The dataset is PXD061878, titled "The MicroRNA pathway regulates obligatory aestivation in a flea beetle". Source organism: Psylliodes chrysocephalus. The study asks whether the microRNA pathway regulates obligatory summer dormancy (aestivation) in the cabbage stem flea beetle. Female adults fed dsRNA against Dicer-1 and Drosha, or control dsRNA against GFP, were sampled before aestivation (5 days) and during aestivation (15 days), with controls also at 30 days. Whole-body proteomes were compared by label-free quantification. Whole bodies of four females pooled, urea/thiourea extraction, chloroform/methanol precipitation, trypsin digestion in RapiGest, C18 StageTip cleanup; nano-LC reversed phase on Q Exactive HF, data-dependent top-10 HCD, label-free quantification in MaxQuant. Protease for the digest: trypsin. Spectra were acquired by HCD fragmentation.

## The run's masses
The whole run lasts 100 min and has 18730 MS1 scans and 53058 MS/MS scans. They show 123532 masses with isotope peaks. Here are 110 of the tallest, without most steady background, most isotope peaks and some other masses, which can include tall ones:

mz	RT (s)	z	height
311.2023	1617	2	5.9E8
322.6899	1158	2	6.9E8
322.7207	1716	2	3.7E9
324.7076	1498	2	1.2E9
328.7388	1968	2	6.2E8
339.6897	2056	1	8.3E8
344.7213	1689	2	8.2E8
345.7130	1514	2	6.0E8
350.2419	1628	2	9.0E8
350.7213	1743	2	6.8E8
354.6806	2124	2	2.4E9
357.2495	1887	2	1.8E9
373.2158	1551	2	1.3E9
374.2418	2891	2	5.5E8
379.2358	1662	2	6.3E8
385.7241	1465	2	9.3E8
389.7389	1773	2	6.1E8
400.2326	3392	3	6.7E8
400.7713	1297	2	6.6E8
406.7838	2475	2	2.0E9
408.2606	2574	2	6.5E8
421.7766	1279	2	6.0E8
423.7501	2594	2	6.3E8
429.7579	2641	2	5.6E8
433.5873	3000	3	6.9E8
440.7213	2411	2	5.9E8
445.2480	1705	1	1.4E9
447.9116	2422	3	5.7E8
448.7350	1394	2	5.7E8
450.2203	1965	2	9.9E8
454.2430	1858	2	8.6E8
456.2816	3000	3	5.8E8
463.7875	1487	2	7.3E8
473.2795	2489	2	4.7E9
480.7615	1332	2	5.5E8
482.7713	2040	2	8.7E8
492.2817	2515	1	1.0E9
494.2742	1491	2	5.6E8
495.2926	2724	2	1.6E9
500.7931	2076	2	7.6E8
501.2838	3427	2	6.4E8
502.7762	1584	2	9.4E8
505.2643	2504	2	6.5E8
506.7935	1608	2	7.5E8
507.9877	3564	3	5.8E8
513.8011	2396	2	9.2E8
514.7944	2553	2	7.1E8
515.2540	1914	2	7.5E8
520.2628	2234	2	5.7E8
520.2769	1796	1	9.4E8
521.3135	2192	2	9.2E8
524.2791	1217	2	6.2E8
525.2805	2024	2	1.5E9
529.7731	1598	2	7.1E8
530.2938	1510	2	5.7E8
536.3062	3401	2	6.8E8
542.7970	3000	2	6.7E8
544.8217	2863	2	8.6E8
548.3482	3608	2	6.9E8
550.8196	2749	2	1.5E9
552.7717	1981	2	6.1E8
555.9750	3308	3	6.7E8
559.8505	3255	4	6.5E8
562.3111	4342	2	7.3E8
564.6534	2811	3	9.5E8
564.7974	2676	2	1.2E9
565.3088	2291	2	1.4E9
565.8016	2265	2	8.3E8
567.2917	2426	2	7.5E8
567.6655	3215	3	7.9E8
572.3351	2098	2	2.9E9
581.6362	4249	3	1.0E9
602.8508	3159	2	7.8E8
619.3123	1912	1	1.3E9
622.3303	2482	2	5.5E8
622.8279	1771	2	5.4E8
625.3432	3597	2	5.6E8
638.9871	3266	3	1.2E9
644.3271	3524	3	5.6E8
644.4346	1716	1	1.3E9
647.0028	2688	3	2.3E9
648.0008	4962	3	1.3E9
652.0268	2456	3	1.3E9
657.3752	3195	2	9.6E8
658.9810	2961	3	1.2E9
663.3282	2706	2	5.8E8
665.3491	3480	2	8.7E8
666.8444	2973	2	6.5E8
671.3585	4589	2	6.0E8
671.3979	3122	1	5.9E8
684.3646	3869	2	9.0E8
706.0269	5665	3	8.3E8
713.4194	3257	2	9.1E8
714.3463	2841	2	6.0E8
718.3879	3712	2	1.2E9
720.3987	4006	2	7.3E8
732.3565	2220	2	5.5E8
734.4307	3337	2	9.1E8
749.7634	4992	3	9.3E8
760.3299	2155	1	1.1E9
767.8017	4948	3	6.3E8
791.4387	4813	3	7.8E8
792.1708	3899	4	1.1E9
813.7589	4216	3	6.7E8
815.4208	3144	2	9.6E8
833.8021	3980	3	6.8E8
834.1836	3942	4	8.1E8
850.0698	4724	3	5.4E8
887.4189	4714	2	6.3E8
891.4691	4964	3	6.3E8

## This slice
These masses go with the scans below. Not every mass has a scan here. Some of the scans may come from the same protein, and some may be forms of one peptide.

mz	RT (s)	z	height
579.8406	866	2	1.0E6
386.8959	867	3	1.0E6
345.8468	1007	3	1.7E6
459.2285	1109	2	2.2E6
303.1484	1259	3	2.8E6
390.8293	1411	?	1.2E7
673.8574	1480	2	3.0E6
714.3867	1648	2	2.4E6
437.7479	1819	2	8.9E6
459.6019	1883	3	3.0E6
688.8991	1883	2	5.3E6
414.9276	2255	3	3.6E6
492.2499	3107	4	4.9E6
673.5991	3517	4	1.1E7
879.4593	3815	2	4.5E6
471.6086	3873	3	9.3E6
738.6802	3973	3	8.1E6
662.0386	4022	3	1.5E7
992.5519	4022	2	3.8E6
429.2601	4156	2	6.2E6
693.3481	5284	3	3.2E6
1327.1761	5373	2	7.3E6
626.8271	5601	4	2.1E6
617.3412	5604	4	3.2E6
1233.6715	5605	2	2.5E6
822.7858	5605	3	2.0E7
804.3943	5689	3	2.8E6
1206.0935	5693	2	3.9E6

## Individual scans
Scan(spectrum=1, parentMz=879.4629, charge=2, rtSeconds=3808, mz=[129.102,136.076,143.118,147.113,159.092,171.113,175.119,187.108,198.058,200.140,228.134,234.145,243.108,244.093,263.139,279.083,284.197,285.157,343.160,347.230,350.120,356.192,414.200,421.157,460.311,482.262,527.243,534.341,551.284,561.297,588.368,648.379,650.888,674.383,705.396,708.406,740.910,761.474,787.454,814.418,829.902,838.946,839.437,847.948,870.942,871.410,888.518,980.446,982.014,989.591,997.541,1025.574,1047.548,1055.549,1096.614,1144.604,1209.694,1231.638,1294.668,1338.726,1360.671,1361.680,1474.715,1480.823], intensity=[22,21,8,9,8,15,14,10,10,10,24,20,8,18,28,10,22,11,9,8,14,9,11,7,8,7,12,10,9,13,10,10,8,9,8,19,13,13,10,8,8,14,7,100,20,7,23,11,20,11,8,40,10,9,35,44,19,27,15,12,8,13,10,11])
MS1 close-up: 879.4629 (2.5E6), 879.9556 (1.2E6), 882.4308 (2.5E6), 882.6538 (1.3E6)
Suggested sequence: IGINESPDNMVQLLSK
Confidence: 0.99
Also possible: none found
Protein: Phenylalanine--tRNA ligase beta subunit (PSYICH_LOCUS367, A0A9P0CI58)
Peak identities:
ion	m/z
y(1)-H2O	129.102
a(2)	143.118
y(1)	147.113
b(2)	171.113
y(2)	234.145
b(3)	284.197
int. GIN	285.157
y(3)	347.230
int. GINE	414.200
y(4)	460.311
y(5)	588.368
parent-NH3 2+	870.942
y(9)	1047.548
y(10)	1144.604
y(11)	1231.638
y(12)	1360.671
y(12) iso1	1361.680
y(13)	1474.715
Probable second peptide in the scan: M[Oxidation]MAAELAHTLLSLGER, 2+, precursor 879.94. Ions: y(1) 175.119, b(2) 279.083, b(3) 350.120, b(4) 421.157, y(5) 561.297, y(6) 674.383, y(8) 888.518, y(9) 1025.574, y(10) 1096.614, y(11) 1209.694

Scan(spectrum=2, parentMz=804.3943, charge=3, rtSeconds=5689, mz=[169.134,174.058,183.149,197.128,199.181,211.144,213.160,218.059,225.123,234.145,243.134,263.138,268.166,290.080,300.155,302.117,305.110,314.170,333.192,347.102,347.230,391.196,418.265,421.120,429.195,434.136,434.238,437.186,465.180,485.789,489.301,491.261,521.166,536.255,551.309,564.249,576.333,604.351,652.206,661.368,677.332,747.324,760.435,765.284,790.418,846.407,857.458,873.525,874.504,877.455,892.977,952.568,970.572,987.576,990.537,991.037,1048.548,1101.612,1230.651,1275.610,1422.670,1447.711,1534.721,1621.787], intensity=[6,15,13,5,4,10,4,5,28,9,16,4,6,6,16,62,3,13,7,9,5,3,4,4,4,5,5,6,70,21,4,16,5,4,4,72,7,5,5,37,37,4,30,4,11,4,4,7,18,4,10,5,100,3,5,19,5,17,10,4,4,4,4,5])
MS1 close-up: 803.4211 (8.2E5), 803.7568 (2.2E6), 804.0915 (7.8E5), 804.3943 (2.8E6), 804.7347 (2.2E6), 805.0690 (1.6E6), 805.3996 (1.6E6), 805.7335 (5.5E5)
Suggested sequence: [Acetyl]-MQYVLLSSGC[Carbamidomethyl]EMPIVGLGTWK
Confidence: 0.90
Also possible: none found
Protein: NADP-dependent oxidoreductase domain-containing protein (PSYICH_LOCUS10768, A0A9P0D1Q9)
Peak identities:
ion	m/z
b(1)	174.058
int. PI-CO	183.149
int. PI	211.144
int. VL	213.160
int. GC[Carbamidomethyl]	218.059
int. YV	263.138
int. C[Carbamidomethyl]E	290.080
b(2)	302.117
y(2)	333.192
int. GC[Carbamidomethyl]E	347.102
int. QYV	391.196
int. C[Carbamidomethyl]EM	421.120
int. SGC[Carbamidomethyl]E	434.136
y(3)	434.238
a(3)	437.186
b(3)	465.180
y(9) 2+	485.789
y(4)	491.261
a(4)	536.255
y(10) 2+	551.309
b(4)	564.249
y(5)	604.351
y(6)	661.368
b(5)	677.332
y(7)	760.435
b(6)	790.418
y(8)	873.525
b(7)	877.455
y(9)-H2O	952.568
y(9)	970.572
y(10)	1101.612
y(11)	1230.651
y(13)	1447.711

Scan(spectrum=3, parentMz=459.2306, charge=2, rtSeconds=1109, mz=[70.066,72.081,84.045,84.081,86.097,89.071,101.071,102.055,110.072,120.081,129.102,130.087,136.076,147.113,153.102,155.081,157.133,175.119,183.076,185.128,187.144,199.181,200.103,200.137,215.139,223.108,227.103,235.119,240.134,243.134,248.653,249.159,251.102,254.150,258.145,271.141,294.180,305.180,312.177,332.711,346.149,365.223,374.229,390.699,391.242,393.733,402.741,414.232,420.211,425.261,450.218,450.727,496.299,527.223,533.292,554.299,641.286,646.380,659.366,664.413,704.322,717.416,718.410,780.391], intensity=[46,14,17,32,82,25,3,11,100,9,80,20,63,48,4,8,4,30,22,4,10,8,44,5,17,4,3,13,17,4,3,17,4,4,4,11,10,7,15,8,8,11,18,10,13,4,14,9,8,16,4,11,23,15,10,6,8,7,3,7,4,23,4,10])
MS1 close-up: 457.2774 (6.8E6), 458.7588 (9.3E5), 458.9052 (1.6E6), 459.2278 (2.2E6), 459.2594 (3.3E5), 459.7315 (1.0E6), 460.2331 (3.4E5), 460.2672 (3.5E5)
Suggested sequence: HPEYPFK
Confidence: 0.99
Also possible: none found
Protein: NADP-dependent oxidoreductase domain-containing protein (PSYICH_LOCUS10768, A0A9P0D1Q9)
Peak identities:
ion	m/z
Imm-P	70.066
Imm-E-H2O	84.045
Imm-K-NH3	84.081
Imm-E	102.055
Imm-H	110.072
Imm-F	120.081
y(1)-H2O	129.102
y(1)-NH3	130.087
Imm-Y	136.076
y(1)	147.113
b(2)	235.119
y(2)	294.180
b(3)-H2O	346.149
y(6) 2+	390.699
parent-H2O 2+	450.218
b(4)	527.223
y(4)	554.299
y(6)	780.391

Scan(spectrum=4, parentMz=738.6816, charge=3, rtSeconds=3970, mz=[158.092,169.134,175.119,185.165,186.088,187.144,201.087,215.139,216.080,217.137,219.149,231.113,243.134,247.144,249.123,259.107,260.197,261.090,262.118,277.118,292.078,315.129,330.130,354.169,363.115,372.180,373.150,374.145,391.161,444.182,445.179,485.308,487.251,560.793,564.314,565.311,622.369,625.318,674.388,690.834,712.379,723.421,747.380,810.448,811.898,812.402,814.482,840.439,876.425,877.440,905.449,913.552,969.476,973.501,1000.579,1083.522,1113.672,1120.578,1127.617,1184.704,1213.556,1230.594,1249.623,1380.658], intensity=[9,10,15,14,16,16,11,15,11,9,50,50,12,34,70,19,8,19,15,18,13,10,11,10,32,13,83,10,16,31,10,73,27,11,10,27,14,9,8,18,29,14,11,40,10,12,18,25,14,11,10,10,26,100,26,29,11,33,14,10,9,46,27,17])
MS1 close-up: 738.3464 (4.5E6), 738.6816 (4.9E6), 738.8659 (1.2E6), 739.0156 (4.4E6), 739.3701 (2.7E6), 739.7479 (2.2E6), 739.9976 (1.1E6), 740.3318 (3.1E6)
Suggested sequence: EFNAEELMEFYSTHPQLK with an M+1 precursor
Confidence: 0.99
Also possible: none found
Protein: Phenylalanine--tRNA ligase beta subunit (PSYICH_LOCUS367, A0A9P0CI58)
Peak identities:
ion	m/z
int. NA-CO	158.092
int. NA	186.088
int. AE	201.087
int. EL-CO	215.139
int. EL	243.134
a(2)	249.123
b(2)-H2O	259.107
y(2)	260.197
int. ME	261.090
int. FN	262.118
b(2)	277.118
int. NAE	315.129
int. AEE	330.130
b(3)-H2O	373.150
b(3)	391.161
y(4)	485.308
y(9) 2+	560.793
y(5)	622.369
y(10) 2+	625.318
y(11) 2+	690.834
y(6)	723.421
y(12) 2+	747.380
y(7)	810.448
y(13) 2+	811.898
y(13) 2+ iso1	812.402
y(14) 2+	876.425
y(8)	973.501
y(9)	1120.578
y(10)	1249.623
y(11)	1380.658

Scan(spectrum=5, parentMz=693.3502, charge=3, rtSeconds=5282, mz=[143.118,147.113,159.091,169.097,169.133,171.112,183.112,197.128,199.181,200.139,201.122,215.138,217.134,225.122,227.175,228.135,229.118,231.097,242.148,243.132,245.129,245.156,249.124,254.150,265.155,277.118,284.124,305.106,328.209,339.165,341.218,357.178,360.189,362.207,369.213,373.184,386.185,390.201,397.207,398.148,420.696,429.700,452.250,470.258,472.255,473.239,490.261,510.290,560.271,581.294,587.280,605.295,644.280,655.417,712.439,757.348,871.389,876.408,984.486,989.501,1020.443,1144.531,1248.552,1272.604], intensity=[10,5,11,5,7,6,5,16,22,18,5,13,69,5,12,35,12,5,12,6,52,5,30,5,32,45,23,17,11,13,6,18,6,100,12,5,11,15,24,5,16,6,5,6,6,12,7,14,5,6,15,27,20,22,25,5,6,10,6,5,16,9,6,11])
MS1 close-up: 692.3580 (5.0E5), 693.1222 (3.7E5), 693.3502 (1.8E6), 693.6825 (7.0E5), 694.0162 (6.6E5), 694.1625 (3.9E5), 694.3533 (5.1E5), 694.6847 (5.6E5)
Suggested sequence: FELTNPC[Carbamidomethyl]SAVELNIQPFV
Confidence: 0.90
Also possible: none found
Protein: Phenylalanine--tRNA ligase beta subunit (PSYICH_LOCUS367, A0A9P0CI58)
Peak identities:
ion	m/z
a(2)	249.124
y(2)	265.155
b(2)	277.118
int. ELN-H2O	339.165
int. LNI	341.218
int. ELN	357.178
y(3)	362.207
int. QPF	373.184
b(3)	390.201
int. ELNI	470.258
y(4)-H2O	472.255
b(4)-H2O	473.239
y(4)	490.261
b(5)-H2O	587.280
b(5)	605.295
b(9)	1020.443
b(11)	1248.552

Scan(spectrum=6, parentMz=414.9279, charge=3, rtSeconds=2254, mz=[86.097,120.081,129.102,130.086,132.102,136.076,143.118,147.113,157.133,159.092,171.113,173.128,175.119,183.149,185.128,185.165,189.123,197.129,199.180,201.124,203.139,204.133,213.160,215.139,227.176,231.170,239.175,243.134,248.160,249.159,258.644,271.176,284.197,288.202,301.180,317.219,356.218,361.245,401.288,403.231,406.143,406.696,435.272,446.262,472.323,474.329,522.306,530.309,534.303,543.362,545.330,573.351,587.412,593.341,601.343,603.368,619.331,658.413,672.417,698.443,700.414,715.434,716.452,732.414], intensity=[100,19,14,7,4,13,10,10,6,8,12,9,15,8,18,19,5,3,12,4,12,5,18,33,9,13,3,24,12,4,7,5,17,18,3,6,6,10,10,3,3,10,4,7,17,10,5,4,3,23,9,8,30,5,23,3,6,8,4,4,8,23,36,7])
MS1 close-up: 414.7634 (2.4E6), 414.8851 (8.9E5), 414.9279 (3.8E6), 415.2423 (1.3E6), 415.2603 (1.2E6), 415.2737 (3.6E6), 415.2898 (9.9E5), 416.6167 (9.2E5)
Suggested sequence: IRPYAVAAILR
Confidence: 0.99
Also possible: none found
Protein: Phenylalanine--tRNA ligase beta subunit (PSYICH_LOCUS367, A0A9P0CI58)
Peak identities:
ion	m/z
Imm-L/I	86.097
Imm-Y	136.076
y(1)	175.119
y(2)-NH3	271.176
y(2)	288.202
b(5) 2+	301.180
y(3)	401.288
y(4)	472.323
b(4)	530.309
y(5)	543.362
a(5)	573.351
b(5)	601.343
a(6)	672.417
b(6)	700.414
Probable second peptide in the scan: LGLVELGK, 2+, precursor 414.76. Ions: y(1) 147.113, b(2) 171.113, y(2) 204.133, b(3) 284.197, y(3) 317.219, y(4) 446.262, y(5) 545.330, y(6) 658.413, y(7) 715.434

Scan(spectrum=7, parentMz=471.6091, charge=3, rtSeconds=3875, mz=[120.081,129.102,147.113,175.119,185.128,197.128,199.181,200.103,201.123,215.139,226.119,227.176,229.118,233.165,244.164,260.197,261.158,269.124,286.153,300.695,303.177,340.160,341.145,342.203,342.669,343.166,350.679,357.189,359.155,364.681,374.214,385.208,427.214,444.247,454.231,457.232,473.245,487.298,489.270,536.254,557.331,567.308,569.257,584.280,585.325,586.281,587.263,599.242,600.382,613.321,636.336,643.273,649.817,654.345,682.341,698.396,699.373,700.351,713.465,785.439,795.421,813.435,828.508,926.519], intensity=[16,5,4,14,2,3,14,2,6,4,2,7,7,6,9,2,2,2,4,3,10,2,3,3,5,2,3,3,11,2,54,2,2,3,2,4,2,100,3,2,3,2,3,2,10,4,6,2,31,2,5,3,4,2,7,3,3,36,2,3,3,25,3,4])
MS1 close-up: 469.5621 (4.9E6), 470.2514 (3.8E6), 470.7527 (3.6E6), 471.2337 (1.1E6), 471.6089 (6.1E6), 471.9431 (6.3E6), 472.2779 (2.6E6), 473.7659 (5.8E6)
Suggested sequence: DKDIIDIIIAQR
Confidence: 0.99
Also possible: none found
Protein: Uncharacterized protein (PSYICH_LOCUS10994, A0A9P0D3R4)
Peak identities:
ion	m/z
y(1)	175.119
int. IA	185.128
int. II-CO	199.181
int. AQ	200.103
int. DI-CO	201.123
b(2)-H2O	226.119
int. II	227.176
int. DI	229.118
y(2)-NH3	286.153
y(5) 2+	300.695
y(2)	303.177
b(3)-H2O	341.145
int. DII	342.203
b(6) 2+	350.679
y(3)-NH3	357.189
b(3)	359.155
y(3)	374.214
b(4)-H2O	454.231
int. DIID	457.232
y(4)	487.298
a(5)	557.331
b(5)-H2O	567.308
b(5)	585.325
y(5)	600.382
b(6)-H2O	682.341
b(6)	700.351
y(6)	713.465
a(7)	785.439
b(7)-H2O	795.421
b(7)	813.435
b(8)	926.519

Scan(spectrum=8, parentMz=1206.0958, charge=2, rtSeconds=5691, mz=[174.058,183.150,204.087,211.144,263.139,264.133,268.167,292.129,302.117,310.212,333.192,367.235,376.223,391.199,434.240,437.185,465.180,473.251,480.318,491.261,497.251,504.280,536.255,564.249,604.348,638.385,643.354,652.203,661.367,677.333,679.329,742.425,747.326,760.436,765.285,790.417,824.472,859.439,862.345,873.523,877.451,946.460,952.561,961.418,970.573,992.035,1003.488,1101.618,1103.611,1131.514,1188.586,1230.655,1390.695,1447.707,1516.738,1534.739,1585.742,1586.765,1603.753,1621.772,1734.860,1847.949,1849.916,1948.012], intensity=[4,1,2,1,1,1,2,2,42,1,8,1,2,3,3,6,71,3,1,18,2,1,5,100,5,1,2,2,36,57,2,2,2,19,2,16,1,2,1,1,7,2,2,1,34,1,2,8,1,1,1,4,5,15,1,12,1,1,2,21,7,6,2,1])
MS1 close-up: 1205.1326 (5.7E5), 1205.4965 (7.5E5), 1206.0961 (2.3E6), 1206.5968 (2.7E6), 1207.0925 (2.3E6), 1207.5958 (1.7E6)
The same neutral mass as scan 2, in a different charge state and at about the same time. Shared peaks include that scan's y(5), y(6), y(7), y(8), y(9), y(10), y(11) and y(13).
Suggested sequence: [Acetyl]-MQYVLLSSGC[Carbamidomethyl]EMPIVGLGTWK
Confidence: 0.99
Also possible: none found
Protein: NADP-dependent oxidoreductase domain-containing protein (PSYICH_LOCUS10768, A0A9P0D1Q9)
Peak identities:
ion	m/z
b(1)	174.058
int. PI-CO	183.150
int. PI	211.144
int. YV	263.139
int. QY-CO	264.133
int. QY	292.129
b(2)	302.117
int. PIV	310.212
y(2)	333.192
int. PIVG	367.235
int. YVL	376.223
int. QYV	391.199
y(3)	434.240
a(3)	437.185
b(3)	465.180
y(4)-H2O	473.251
int. PIVGL	480.318
y(4)	491.261
int. QYVL	504.280
a(4)	536.255
b(4)	564.249
y(5)	604.348
y(6)-H2O	643.354
y(6)	661.367
b(5)	677.333
y(7)-H2O	742.425
y(7)	760.436
b(6)	790.417
b(7)-H2O	859.439
y(8)	873.523
b(7)	877.451
y(9)-H2O	952.561
y(9)	970.573
b(9)-H2O	1003.488
y(10)	1101.618
y(11)	1230.655
y(12)	1390.695
y(13)	1447.707
y(14)-H2O	1516.738
y(14)	1534.739
y(15)-H2O	1603.753
y(15)	1621.772
y(16)	1734.860
y(17)	1847.949

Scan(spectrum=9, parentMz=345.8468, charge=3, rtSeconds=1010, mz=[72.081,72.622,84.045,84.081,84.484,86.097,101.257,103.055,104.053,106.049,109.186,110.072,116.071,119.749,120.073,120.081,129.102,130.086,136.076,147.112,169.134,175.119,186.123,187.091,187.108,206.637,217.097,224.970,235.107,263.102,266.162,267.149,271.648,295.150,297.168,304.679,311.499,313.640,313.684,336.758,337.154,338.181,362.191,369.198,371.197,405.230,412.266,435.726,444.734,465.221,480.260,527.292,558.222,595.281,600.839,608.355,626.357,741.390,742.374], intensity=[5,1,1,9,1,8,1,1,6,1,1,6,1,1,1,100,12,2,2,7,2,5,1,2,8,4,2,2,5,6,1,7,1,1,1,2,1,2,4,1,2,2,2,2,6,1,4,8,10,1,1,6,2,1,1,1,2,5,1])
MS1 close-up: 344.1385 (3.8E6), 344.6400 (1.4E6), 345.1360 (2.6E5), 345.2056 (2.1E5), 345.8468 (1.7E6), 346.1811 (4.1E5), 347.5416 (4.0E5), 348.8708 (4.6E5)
Suggested sequence: FFDVDHKK
Confidence: 0.99
Also possible: none found
Protein: Uncharacterized protein (PSYICH_LOCUS10994, A0A9P0D3R4)
Peak identities:
ion	m/z
Imm-V	72.081
Imm-K-NH3	84.081
Imm-H	110.072
Imm-F	120.081
y(1)-H2O	129.102
y(1)-NH3	130.086
y(1)	147.112
y(3) 2+	206.637
int. FD-CO	235.107
int. FD	263.102
int. HK	266.162
a(2)	267.149
y(5)-H2O 2+	304.679
y(5) 2+	313.684
y(6)-H2O 2+	362.191
y(6) 2+	371.197
y(3)	412.266
y(7)-H2O 2+	435.726
y(7) 2+	444.734
y(4)	527.292
y(5)-H2O	608.355
y(5)	626.357
y(6)	741.390

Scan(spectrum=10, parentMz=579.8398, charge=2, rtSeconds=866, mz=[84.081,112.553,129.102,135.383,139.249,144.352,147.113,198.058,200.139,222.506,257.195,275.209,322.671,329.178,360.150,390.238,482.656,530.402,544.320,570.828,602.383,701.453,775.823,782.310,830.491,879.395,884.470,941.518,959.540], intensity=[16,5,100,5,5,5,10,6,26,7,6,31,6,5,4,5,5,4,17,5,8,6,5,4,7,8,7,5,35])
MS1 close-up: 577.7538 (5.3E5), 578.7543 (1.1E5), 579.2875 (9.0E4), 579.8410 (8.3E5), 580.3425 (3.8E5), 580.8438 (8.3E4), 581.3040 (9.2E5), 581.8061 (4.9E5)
Suggested sequence: AKEEVVIDKK
Confidence: 0.99
Also possible: none found
Protein: Uncharacterized protein (PSYICH_LOCUS10994, A0A9P0D3R4)
Peak identities:
ion	m/z
Imm-K-NH3	84.081
y(1)-H2O	129.102
y(1)	147.113
b(2)	200.139
y(2)-H2O	257.195
y(2)	275.209
b(3)	329.178
y(3)	390.238
y(9) 2+	544.320
parent-H2O 2+	570.828
y(5)	602.383
y(6)	701.453
y(7)	830.491
b(8)	884.470
y(8)-H2O	941.518
y(8)	959.540

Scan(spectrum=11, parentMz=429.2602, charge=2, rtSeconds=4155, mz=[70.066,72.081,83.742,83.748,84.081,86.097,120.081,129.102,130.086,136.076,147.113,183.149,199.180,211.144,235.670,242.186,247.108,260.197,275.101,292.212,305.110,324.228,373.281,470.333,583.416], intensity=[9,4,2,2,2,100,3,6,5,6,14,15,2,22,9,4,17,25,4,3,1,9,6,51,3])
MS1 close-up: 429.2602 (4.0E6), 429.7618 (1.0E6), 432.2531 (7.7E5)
Suggested sequence: [Gln->pyro-Glu]-QYLPIIK
Confidence: 0.99
Also possible: none found
Protein: Phenylalanine--tRNA ligase beta subunit (PSYICH_LOCUS367, A0A9P0CI58)
Peak identities:
ion	m/z
Imm-P	70.066
Imm-K-NH3	84.081
Imm-L/I	86.097
y(1)-H2O	129.102
y(1)-NH3	130.086
Imm-Y	136.076
y(1)	147.113
int. LP-CO	183.149
int. LP	211.144
y(4) 2+	235.670
y(2)-H2O	242.186
a(2)	247.108
y(2)	260.197
b(2)	275.101
y(5) 2+	292.212
int. LPI	324.228
y(3)	373.281
y(4)	470.333
y(5)	583.416

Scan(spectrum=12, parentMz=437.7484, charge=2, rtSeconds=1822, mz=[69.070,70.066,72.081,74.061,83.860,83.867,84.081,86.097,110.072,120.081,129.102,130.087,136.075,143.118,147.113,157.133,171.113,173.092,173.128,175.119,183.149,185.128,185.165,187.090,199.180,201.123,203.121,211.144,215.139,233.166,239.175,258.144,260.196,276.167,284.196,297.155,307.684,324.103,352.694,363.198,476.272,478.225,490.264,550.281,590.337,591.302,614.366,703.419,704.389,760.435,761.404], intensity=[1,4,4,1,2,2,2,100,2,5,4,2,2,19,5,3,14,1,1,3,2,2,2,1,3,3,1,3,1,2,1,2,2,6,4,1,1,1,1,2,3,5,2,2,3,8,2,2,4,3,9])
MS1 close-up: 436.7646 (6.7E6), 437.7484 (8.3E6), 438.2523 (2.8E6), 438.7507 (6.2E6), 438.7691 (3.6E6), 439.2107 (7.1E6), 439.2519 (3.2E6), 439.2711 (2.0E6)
Suggested sequence: LGIDSIEK
Confidence: 0.85
Also possible: none found
Protein: Phenylalanine--tRNA ligase beta subunit (PSYICH_LOCUS367, A0A9P0CI58)
Peak identities:
ion	m/z
Imm-K-NH3	84.081
Imm-L/I	86.097
y(1)-H2O	129.102
y(1)-NH3	130.087
a(2)	143.118
y(1)	147.113
b(2)	171.113
int. SI-CO	173.128
int. SI	201.123
y(2)-H2O	258.144
b(3)	284.196
y(6) 2+	352.694
y(4)	476.272
y(5)	591.302
y(6)	704.389
y(7)	761.404

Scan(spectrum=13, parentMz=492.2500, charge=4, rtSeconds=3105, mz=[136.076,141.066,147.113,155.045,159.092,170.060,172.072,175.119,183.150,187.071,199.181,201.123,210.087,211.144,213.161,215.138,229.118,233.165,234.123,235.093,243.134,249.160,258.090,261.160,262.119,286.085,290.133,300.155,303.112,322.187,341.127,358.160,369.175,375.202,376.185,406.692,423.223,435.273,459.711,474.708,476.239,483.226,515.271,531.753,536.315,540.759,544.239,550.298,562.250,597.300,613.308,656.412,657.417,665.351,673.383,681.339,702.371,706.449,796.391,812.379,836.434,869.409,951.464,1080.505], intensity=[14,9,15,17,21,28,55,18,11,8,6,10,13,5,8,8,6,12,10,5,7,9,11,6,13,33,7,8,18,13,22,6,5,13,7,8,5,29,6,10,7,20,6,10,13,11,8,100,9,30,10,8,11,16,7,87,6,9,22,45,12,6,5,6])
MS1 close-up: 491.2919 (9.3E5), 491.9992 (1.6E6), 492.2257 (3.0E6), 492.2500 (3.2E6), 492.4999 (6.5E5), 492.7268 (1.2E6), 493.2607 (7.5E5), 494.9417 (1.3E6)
Suggested sequence: LDVESDIIETWKEMEK with an M+1 precursor
Confidence: 0.45
Also possible: none found
Protein: NADP-dependent oxidoreductase domain-containing protein (PSYICH_LOCUS10768, A0A9P0D1Q9), if the peptide is right
Peak identities:
ion	m/z
y(1)	147.113
Imm-W	159.092
a(2)	201.123
b(2)	229.118
y(7) 2+	476.239
y(8)-H2O 2+	531.753
y(8) 2+	540.759
y(9) 2+	597.300
y(7)	951.464
y(8)	1080.505

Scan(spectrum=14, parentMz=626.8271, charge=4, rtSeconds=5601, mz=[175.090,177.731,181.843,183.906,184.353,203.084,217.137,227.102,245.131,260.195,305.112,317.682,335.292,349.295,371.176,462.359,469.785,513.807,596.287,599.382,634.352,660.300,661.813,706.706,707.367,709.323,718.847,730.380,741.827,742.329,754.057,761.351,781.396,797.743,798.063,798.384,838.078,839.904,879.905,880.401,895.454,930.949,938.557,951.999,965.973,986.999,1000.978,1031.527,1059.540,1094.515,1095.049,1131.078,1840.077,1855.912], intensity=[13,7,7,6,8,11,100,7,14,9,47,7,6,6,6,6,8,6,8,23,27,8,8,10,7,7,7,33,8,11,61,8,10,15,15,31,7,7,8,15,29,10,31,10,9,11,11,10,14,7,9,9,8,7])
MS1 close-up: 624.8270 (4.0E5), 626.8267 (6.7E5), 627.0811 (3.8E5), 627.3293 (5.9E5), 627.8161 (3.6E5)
Suggested sequence: IMAAGSAIIDLLPMMPEIPEIIK, carrying a calcium ion in place of two protons (+37.947 Da) at an undetermined site
Confidence: 0.40
Also possible: none found
Protein: Uncharacterized protein (PSYICH_LOCUS10994, A0A9P0D3R4), if the peptide is right
Peak identities:
ion	m/z
a(2)	217.137
b(2)	245.131
y(2)	260.195
y(8) 2+	469.785
y(5)	599.382
y(15) 2+	895.454
y(8)	938.557
y(16) 2+	951.999
y(19) 2+	1059.540
b(11)	1094.515
y(20) 2+	1095.049

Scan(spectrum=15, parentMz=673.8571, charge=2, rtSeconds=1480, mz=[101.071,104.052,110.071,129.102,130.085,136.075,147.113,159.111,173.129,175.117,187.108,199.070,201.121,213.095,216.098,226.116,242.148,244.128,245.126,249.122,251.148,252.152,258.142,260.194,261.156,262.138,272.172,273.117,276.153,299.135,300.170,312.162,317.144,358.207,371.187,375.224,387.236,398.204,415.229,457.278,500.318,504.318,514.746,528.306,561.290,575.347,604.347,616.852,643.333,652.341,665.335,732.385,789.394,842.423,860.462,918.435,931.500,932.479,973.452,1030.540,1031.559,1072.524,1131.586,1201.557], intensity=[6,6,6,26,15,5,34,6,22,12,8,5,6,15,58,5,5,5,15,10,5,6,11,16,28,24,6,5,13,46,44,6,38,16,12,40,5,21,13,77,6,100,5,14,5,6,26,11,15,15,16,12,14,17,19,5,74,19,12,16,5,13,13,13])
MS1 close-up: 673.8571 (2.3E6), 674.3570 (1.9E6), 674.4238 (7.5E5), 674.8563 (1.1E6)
Suggested sequence: TNTVAQQFPVNK
Confidence: 0.99
Also possible: none found
Protein: Phenylalanine--tRNA ligase beta subunit (PSYICH_LOCUS367, A0A9P0CI58)
Peak identities:
ion	m/z
Imm-Q	101.071
y(1)-H2O	129.102
y(1)-NH3	130.085
y(1)	147.113
b(2)-NH3	199.070
b(2)	216.098
y(2)-NH3	244.128
y(2)	261.156
b(3)-H2O	299.135
b(3)	317.144
b(4)-H2O	398.204
y(4)	457.278
y(5)	604.347
y(7)	860.462
y(8)	931.500

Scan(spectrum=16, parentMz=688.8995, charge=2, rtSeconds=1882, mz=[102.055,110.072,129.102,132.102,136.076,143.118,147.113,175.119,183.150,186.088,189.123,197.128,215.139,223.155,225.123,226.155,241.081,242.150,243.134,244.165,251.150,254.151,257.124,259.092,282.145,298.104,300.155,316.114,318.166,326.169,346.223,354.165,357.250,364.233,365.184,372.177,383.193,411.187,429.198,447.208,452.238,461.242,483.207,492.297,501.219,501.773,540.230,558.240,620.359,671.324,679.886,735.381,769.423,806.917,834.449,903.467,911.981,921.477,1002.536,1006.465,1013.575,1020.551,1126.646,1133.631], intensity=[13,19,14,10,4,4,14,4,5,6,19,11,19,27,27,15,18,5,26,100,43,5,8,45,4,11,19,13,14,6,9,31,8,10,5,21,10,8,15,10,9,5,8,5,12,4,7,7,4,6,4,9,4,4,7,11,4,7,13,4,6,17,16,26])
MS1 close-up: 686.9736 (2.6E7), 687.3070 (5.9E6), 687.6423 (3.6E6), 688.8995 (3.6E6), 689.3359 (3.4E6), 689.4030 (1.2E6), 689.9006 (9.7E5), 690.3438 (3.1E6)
Suggested sequence: HLIQQDVSVIPK
Confidence: 0.99
Also possible: none found
Protein: NADP-dependent oxidoreductase domain-containing protein (PSYICH_LOCUS10768, A0A9P0D1Q9)
Peak identities:
ion	m/z
Imm-H	110.072
y(1)-H2O	129.102
y(1)	147.113
a(2)	223.155
y(2)-H2O	226.155
int. IQ	242.150
y(2)	244.165
b(2)	251.150
int. QQ	257.124
b(3)-H2O	346.223
y(3)	357.250
b(3)	364.233
b(8)-H2O 2+	452.238
b(8) 2+	461.242
b(4)	492.297
b(9)-H2O 2+	501.773
b(5)	620.359
parent-H2O 2+	679.886
b(6)	735.381
b(7)	834.449
b(8)-H2O	903.467
b(8)	921.477
b(9)-H2O	1002.536
y(9)	1013.575
b(9)	1020.551
y(10)	1126.646
b(10)	1133.631

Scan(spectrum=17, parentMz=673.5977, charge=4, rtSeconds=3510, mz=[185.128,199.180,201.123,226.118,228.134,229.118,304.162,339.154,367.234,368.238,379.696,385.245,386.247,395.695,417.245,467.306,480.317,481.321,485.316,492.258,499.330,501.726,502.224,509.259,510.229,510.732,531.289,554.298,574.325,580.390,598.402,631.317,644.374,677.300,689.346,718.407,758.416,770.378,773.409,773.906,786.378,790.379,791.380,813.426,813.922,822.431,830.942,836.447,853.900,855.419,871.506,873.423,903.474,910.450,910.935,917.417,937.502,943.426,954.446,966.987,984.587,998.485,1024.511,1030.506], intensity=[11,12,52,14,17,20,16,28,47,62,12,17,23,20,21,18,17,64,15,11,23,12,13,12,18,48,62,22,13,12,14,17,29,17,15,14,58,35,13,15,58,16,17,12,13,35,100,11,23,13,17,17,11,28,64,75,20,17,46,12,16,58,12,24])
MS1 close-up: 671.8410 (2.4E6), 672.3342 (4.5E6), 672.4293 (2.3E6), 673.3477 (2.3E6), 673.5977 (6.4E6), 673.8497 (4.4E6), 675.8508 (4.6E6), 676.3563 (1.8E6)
Suggested sequence: none found

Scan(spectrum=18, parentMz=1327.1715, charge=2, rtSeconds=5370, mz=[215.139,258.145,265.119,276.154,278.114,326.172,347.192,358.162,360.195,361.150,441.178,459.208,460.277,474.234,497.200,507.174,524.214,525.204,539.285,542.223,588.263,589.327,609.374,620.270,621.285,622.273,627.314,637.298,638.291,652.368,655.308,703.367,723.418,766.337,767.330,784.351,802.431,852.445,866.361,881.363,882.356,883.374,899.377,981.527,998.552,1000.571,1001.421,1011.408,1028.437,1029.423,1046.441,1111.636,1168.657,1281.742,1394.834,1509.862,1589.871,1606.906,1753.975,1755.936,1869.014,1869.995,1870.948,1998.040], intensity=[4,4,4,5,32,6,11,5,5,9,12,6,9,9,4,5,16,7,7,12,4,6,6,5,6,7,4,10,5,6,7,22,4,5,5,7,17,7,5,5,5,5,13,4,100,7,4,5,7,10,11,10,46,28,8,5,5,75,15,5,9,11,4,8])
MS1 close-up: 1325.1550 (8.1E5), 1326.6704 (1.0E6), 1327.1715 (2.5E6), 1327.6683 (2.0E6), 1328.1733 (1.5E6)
Suggested sequence: YNYTLEDFPDILGLPVVNELAEK with an M+1 precursor
Confidence: 0.99
Also possible: none found
Protein: NADP-dependent oxidoreductase domain-containing protein (PSYICH_LOCUS10768, A0A9P0D1Q9)
Peak identities:
ion	m/z
int. TL	215.139
y(2)-H2O	258.145
int. YT	265.119
y(2)	276.154
b(2)	278.114
int. PDI	326.172
y(3)	347.192
int. LED	358.162
b(3)	441.178
int. TLED	459.208
y(4)	460.277
b(4)-H2O	524.214
b(4)-NH3	525.204
int. PVVNE	539.285
b(4)	542.223
a(5)	627.314
b(5)-H2O	637.298
int. PVVNEL	652.368
b(5)	655.308
y(6)	703.367
b(6)-H2O	766.337
b(6)-NH3	767.330
b(6)	784.351
y(7)	802.431
b(7)-H2O	881.363
b(7)-NH3	882.356
b(7)	899.377
y(9)-NH3	981.527
y(9)	998.552
b(8)-H2O	1028.437
b(8)-NH3	1029.423
b(8)	1046.441
y(10)	1111.636
y(11)	1168.657
y(12)	1281.742
y(13)	1394.834
y(14)	1509.862
y(15)-NH3	1589.871
y(15)	1606.906
y(16)	1753.975
y(17)	1869.014
y(18)	1998.040

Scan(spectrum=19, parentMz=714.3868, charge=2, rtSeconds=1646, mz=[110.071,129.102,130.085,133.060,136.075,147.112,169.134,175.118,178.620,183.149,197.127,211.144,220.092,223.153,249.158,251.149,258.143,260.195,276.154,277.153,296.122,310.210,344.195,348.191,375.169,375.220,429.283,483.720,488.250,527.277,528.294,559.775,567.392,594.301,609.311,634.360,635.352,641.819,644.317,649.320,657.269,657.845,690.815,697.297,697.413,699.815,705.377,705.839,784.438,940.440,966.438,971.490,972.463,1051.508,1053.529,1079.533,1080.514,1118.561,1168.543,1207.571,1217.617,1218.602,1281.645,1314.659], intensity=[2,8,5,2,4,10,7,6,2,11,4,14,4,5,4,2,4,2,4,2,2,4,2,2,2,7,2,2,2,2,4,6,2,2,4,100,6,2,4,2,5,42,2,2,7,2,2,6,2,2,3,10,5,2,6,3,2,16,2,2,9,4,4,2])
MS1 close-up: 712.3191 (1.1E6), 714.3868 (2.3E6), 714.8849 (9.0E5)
Suggested sequence: LPVFGNRPGDVEK
Confidence: 0.99
Also possible: none found
Protein: NADP-dependent oxidoreductase domain-containing protein (PSYICH_LOCUS10768, A0A9P0D1Q9)
Peak identities:
ion	m/z
y(1)-H2O	129.102
y(1)-NH3	130.085
y(1)	147.112
a(2)	183.149
int. PV	197.127
b(2)	211.144
y(2)-H2O	258.143
y(2)	276.154
b(3)	310.210
int. PVF	344.195
y(3)	375.220
b(10) 2+	527.277
y(10) 2+	559.775
y(11) 2+	609.311
y(6)	644.317
y(12)-NH3 2+	649.320
y(12) 2+	657.845
parent-H2O 2+	705.377
b(7)	784.438
y(9)	971.490
b(10)	1053.529
y(10)	1118.561
y(11)	1217.617
b(12)	1281.645
y(12)	1314.659

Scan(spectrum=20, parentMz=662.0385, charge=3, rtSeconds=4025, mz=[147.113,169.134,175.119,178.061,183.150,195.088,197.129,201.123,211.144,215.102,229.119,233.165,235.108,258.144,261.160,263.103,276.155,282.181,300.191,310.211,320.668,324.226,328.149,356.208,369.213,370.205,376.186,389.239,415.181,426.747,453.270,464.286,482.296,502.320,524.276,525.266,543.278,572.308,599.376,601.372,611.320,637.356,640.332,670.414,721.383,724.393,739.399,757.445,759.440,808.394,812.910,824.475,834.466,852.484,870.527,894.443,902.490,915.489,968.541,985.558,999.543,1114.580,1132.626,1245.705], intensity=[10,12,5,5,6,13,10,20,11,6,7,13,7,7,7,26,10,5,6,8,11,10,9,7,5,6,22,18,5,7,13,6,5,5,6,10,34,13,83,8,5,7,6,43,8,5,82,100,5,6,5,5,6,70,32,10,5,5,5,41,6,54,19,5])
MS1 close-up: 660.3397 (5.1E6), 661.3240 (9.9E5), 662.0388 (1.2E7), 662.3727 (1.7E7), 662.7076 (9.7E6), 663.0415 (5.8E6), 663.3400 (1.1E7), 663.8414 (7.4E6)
Suggested sequence: KSPTEPVLFDLSAPLLEK
Confidence: 0.99
Also possible: none found
Protein: Uncharacterized protein (PSYICH_LOCUS10994, A0A9P0D3R4)
Peak identities:
ion	m/z
y(1)	147.113
int. PV-CO	169.134
int. PL-CO	183.150
int. PV	197.129
int. LS	201.123
int. PL	211.144
int. DL	229.119
int. LF-CO	233.165
int. FD-CO	235.108
y(2)-H2O	258.144
int. LF	261.160
int. FD	263.103
y(2)	276.155
int. APL	282.181
y(5) 2+	300.191
int. PVL	310.211
b(6) 2+	320.668
int. PLL	324.226
int. PTE	328.149
int. LSAP	369.213
b(7) 2+	370.205
int. LFD	376.186
y(3)	389.239
int. SPTE	415.181
b(8) 2+	426.747
int. PLLE	453.270
y(4)	502.320
b(5)-H2O	525.266
b(5)	543.278
int. PVLFD	572.308
y(5)	599.376
int. PTEPVL	637.356
b(6)	640.332
y(6)	670.414
b(7)-H2O	721.383
b(7)	739.399
y(7)	757.445
b(8)-H2O	834.466
b(8)	852.484
y(8)	870.527
y(9)	985.558
b(9)	999.543
b(10)	1114.580
y(10)	1132.626
y(11)	1245.705

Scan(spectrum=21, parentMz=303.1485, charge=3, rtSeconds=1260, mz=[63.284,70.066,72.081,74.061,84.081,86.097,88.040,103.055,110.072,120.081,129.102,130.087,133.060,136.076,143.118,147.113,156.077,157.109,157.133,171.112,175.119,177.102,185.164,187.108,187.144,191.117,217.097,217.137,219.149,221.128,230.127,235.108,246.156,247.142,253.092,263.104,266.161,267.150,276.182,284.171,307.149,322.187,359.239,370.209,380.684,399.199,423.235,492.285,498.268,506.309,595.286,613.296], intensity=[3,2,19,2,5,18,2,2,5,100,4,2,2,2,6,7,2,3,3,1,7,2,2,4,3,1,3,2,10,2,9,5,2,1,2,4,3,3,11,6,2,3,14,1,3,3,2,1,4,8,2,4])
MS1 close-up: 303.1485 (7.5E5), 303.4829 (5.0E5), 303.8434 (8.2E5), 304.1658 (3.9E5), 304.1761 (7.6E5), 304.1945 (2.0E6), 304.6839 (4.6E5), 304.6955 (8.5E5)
Against scan 9, this peptide measures about 128.09 Da lighter. The peaks in common include that scan's y(1). Shifted by that mass, divided by the ion's charge: that scan's y(3) to 284.171 (y(2) here), y(4) to 399.199 (y(3) here), y(5) to 498.268 (y(4) here), y(6) to 613.296 (y(5) here), y(6) 2+ to 307.149 (y(5) 2+ here).
Suggested sequence: FFDVDHK
Confidence: 0.99
Also possible: none found
Protein: Uncharacterized protein (PSYICH_LOCUS10994, A0A9P0D3R4)
Peak identities:
ion	m/z
Imm-V	72.081
y(1) 2+	74.061
Imm-K-NH3	84.081
Imm-D	88.040
Imm-H	110.072
Imm-F	120.081
y(1)-H2O	129.102
y(1)-NH3	130.087
y(1)	147.113
int. FD-CO	235.108
int. DH	253.092
int. FD	263.104
y(2)-H2O	266.161
a(2)	267.150
y(2)	284.171
y(5) 2+	307.149
y(6) 2+	380.684
y(3)	399.199
y(4)	498.268
y(5)-H2O	595.286
y(5)	613.296

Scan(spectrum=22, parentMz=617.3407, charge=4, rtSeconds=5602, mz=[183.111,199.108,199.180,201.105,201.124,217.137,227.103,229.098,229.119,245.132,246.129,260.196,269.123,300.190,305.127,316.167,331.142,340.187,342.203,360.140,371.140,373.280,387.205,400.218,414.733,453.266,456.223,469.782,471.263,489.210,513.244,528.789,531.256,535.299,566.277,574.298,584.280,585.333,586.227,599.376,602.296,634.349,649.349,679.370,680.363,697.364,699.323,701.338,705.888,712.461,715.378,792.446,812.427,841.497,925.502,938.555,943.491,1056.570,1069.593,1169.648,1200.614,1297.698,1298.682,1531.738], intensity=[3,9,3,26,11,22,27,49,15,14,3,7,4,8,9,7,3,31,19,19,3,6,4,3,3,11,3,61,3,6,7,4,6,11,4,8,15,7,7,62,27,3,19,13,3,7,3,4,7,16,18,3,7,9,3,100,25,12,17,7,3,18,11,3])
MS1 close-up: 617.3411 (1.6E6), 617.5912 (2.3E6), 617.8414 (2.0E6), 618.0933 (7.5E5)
Suggested sequence: IMAAGSAIIDLLPMMPEIPEIIK
Confidence: 0.99
Also possible: none found
Protein: Uncharacterized protein (PSYICH_LOCUS10994, A0A9P0D3R4)
Peak identities:
ion	m/z
int. PE-CO	199.108
int. PM-CO	201.105
int. ID-CO	201.124
a(2)	217.137
int. PE	227.103
int. PM	229.098
int. ID	229.119
b(2)	245.132
y(2)	260.196
y(5) 2+	300.190
b(3)	316.167
int. MAAG	331.142
int. PEI	340.187
int. IID	342.203
int. PMM	360.140
y(3)	373.280
b(4)	387.205
y(8) 2+	469.782
b(6)-H2O	513.244
b(6)	531.256
y(9) 2+	535.299
int. PEIPE	566.277
a(7)	574.298
b(7)-H2O	584.280
y(5)	599.376
b(7)	602.296
y(11) 2+	649.349
b(8)-H2O	697.364
int. PMMPEI	699.323
y(12) 2+	705.888
y(6)	712.461
b(8)	715.378
y(7)	841.497
y(8)	938.555
b(10)	943.491
b(11)	1056.570
y(9)	1069.593
b(12)	1169.648
y(10)	1200.614
y(11)	1297.698

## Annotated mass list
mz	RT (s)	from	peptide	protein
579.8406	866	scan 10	AKEEVVIDKK	Uncharacterized protein (A0A9P0D3R4)
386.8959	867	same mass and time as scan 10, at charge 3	AKEEVVIDKK	Uncharacterized protein (A0A9P0D3R4)
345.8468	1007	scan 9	FFDVDHKK	Uncharacterized protein (A0A9P0D3R4)
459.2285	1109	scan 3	HPEYPFK	NADP-dependent oxidoreductase domain-containing protein (A0A9P0D1Q9)
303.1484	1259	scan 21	FFDVDHK	Uncharacterized protein (A0A9P0D3R4)
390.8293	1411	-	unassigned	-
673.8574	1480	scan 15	TNTVAQQFPVNK	Phenylalanine--tRNA ligase beta subunit (A0A9P0CI58)
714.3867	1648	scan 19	LPVFGNRPGDVEK	NADP-dependent oxidoreductase domain-containing protein (A0A9P0D1Q9)
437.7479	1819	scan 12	LGIDSIEK	Phenylalanine--tRNA ligase beta subunit (A0A9P0CI58)
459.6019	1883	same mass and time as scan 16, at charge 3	HLIQQDVSVIPK	NADP-dependent oxidoreductase domain-containing protein (A0A9P0D1Q9)
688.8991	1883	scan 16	HLIQQDVSVIPK	NADP-dependent oxidoreductase domain-containing protein (A0A9P0D1Q9)
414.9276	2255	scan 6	IRPYAVAAILR	Phenylalanine--tRNA ligase beta subunit (A0A9P0CI58)
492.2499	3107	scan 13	LDVESDIIETWKEMEK with an M+1 precursor (only a guess)	NADP-dependent oxidoreductase domain-containing protein (A0A9P0D1Q9), if the peptide is right
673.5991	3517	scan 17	unassigned	-
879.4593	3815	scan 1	IGINESPDNMVQLLSK	Phenylalanine--tRNA ligase beta subunit (A0A9P0CI58)
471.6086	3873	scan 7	DKDIIDIIIAQR	Uncharacterized protein (A0A9P0D3R4)
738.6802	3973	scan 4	EFNAEELMEFYSTHPQLK with an M+1 precursor	Phenylalanine--tRNA ligase beta subunit (A0A9P0CI58)
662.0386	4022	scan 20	KSPTEPVLFDLSAPLLEK	Uncharacterized protein (A0A9P0D3R4)
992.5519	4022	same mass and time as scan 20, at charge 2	KSPTEPVLFDLSAPLLEK	Uncharacterized protein (A0A9P0D3R4)
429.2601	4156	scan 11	[Gln->pyro-Glu]-QYLPIIK	Phenylalanine--tRNA ligase beta subunit (A0A9P0CI58)
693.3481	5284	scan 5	FELTNPC[Carbamidomethyl]SAVELNIQPFV	Phenylalanine--tRNA ligase beta subunit (A0A9P0CI58)
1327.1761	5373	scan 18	YNYTLEDFPDILGLPVVNELAEK with an M+1 precursor	NADP-dependent oxidoreductase domain-containing protein (A0A9P0D1Q9)
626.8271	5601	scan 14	IMAAGSAIIDLLPMMPEIPEIIK with a calcium ion in place of two protons (+37.947 Da); the site is not settled (only a guess)	Uncharacterized protein (A0A9P0D3R4), if the peptide is right
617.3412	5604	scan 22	IMAAGSAIIDLLPMMPEIPEIIK	Uncharacterized protein (A0A9P0D3R4)
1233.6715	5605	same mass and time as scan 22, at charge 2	IMAAGSAIIDLLPMMPEIPEIIK	Uncharacterized protein (A0A9P0D3R4)
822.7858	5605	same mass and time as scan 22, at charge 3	IMAAGSAIIDLLPMMPEIPEIIK	Uncharacterized protein (A0A9P0D3R4)
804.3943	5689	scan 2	[Acetyl]-MQYVLLSSGC[Carbamidomethyl]EMPIVGLGTWK	NADP-dependent oxidoreductase domain-containing protein (A0A9P0D1Q9)
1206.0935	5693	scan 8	[Acetyl]-MQYVLLSSGC[Carbamidomethyl]EMPIVGLGTWK	NADP-dependent oxidoreductase domain-containing protein (A0A9P0D1Q9)

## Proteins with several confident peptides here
- Scans 1, 4, 5, 6, 11, 12 and 15: 7 peptides of Phenylalanine--tRNA ligase beta subunit (PSYICH_LOCUS367, A0A9P0CI58). These scans cover residues 120-130, 194-218, 321-336, 387-398, 430-437 and 578-595 of its 595 residues.
- Scans 2, 3, 8, 16, 18 and 19: 5 peptides of NADP-dependent oxidoreductase domain-containing protein (PSYICH_LOCUS10768, A0A9P0D1Q9). These scans cover residues 1-21, 78-90, 226-248, 260-271 and 320-326 of its 326 residues. Scan 13 may belong here too.
- Scans 7, 9, 10, 20, 21 and 22: 6 peptides of Uncharacterized protein (PSYICH_LOCUS10994, A0A9P0D3R4). These scans cover residues 141-152, 293-315, 515-532, 550-559 and 604-611 of its 648 residues. Scan 14 may belong here too.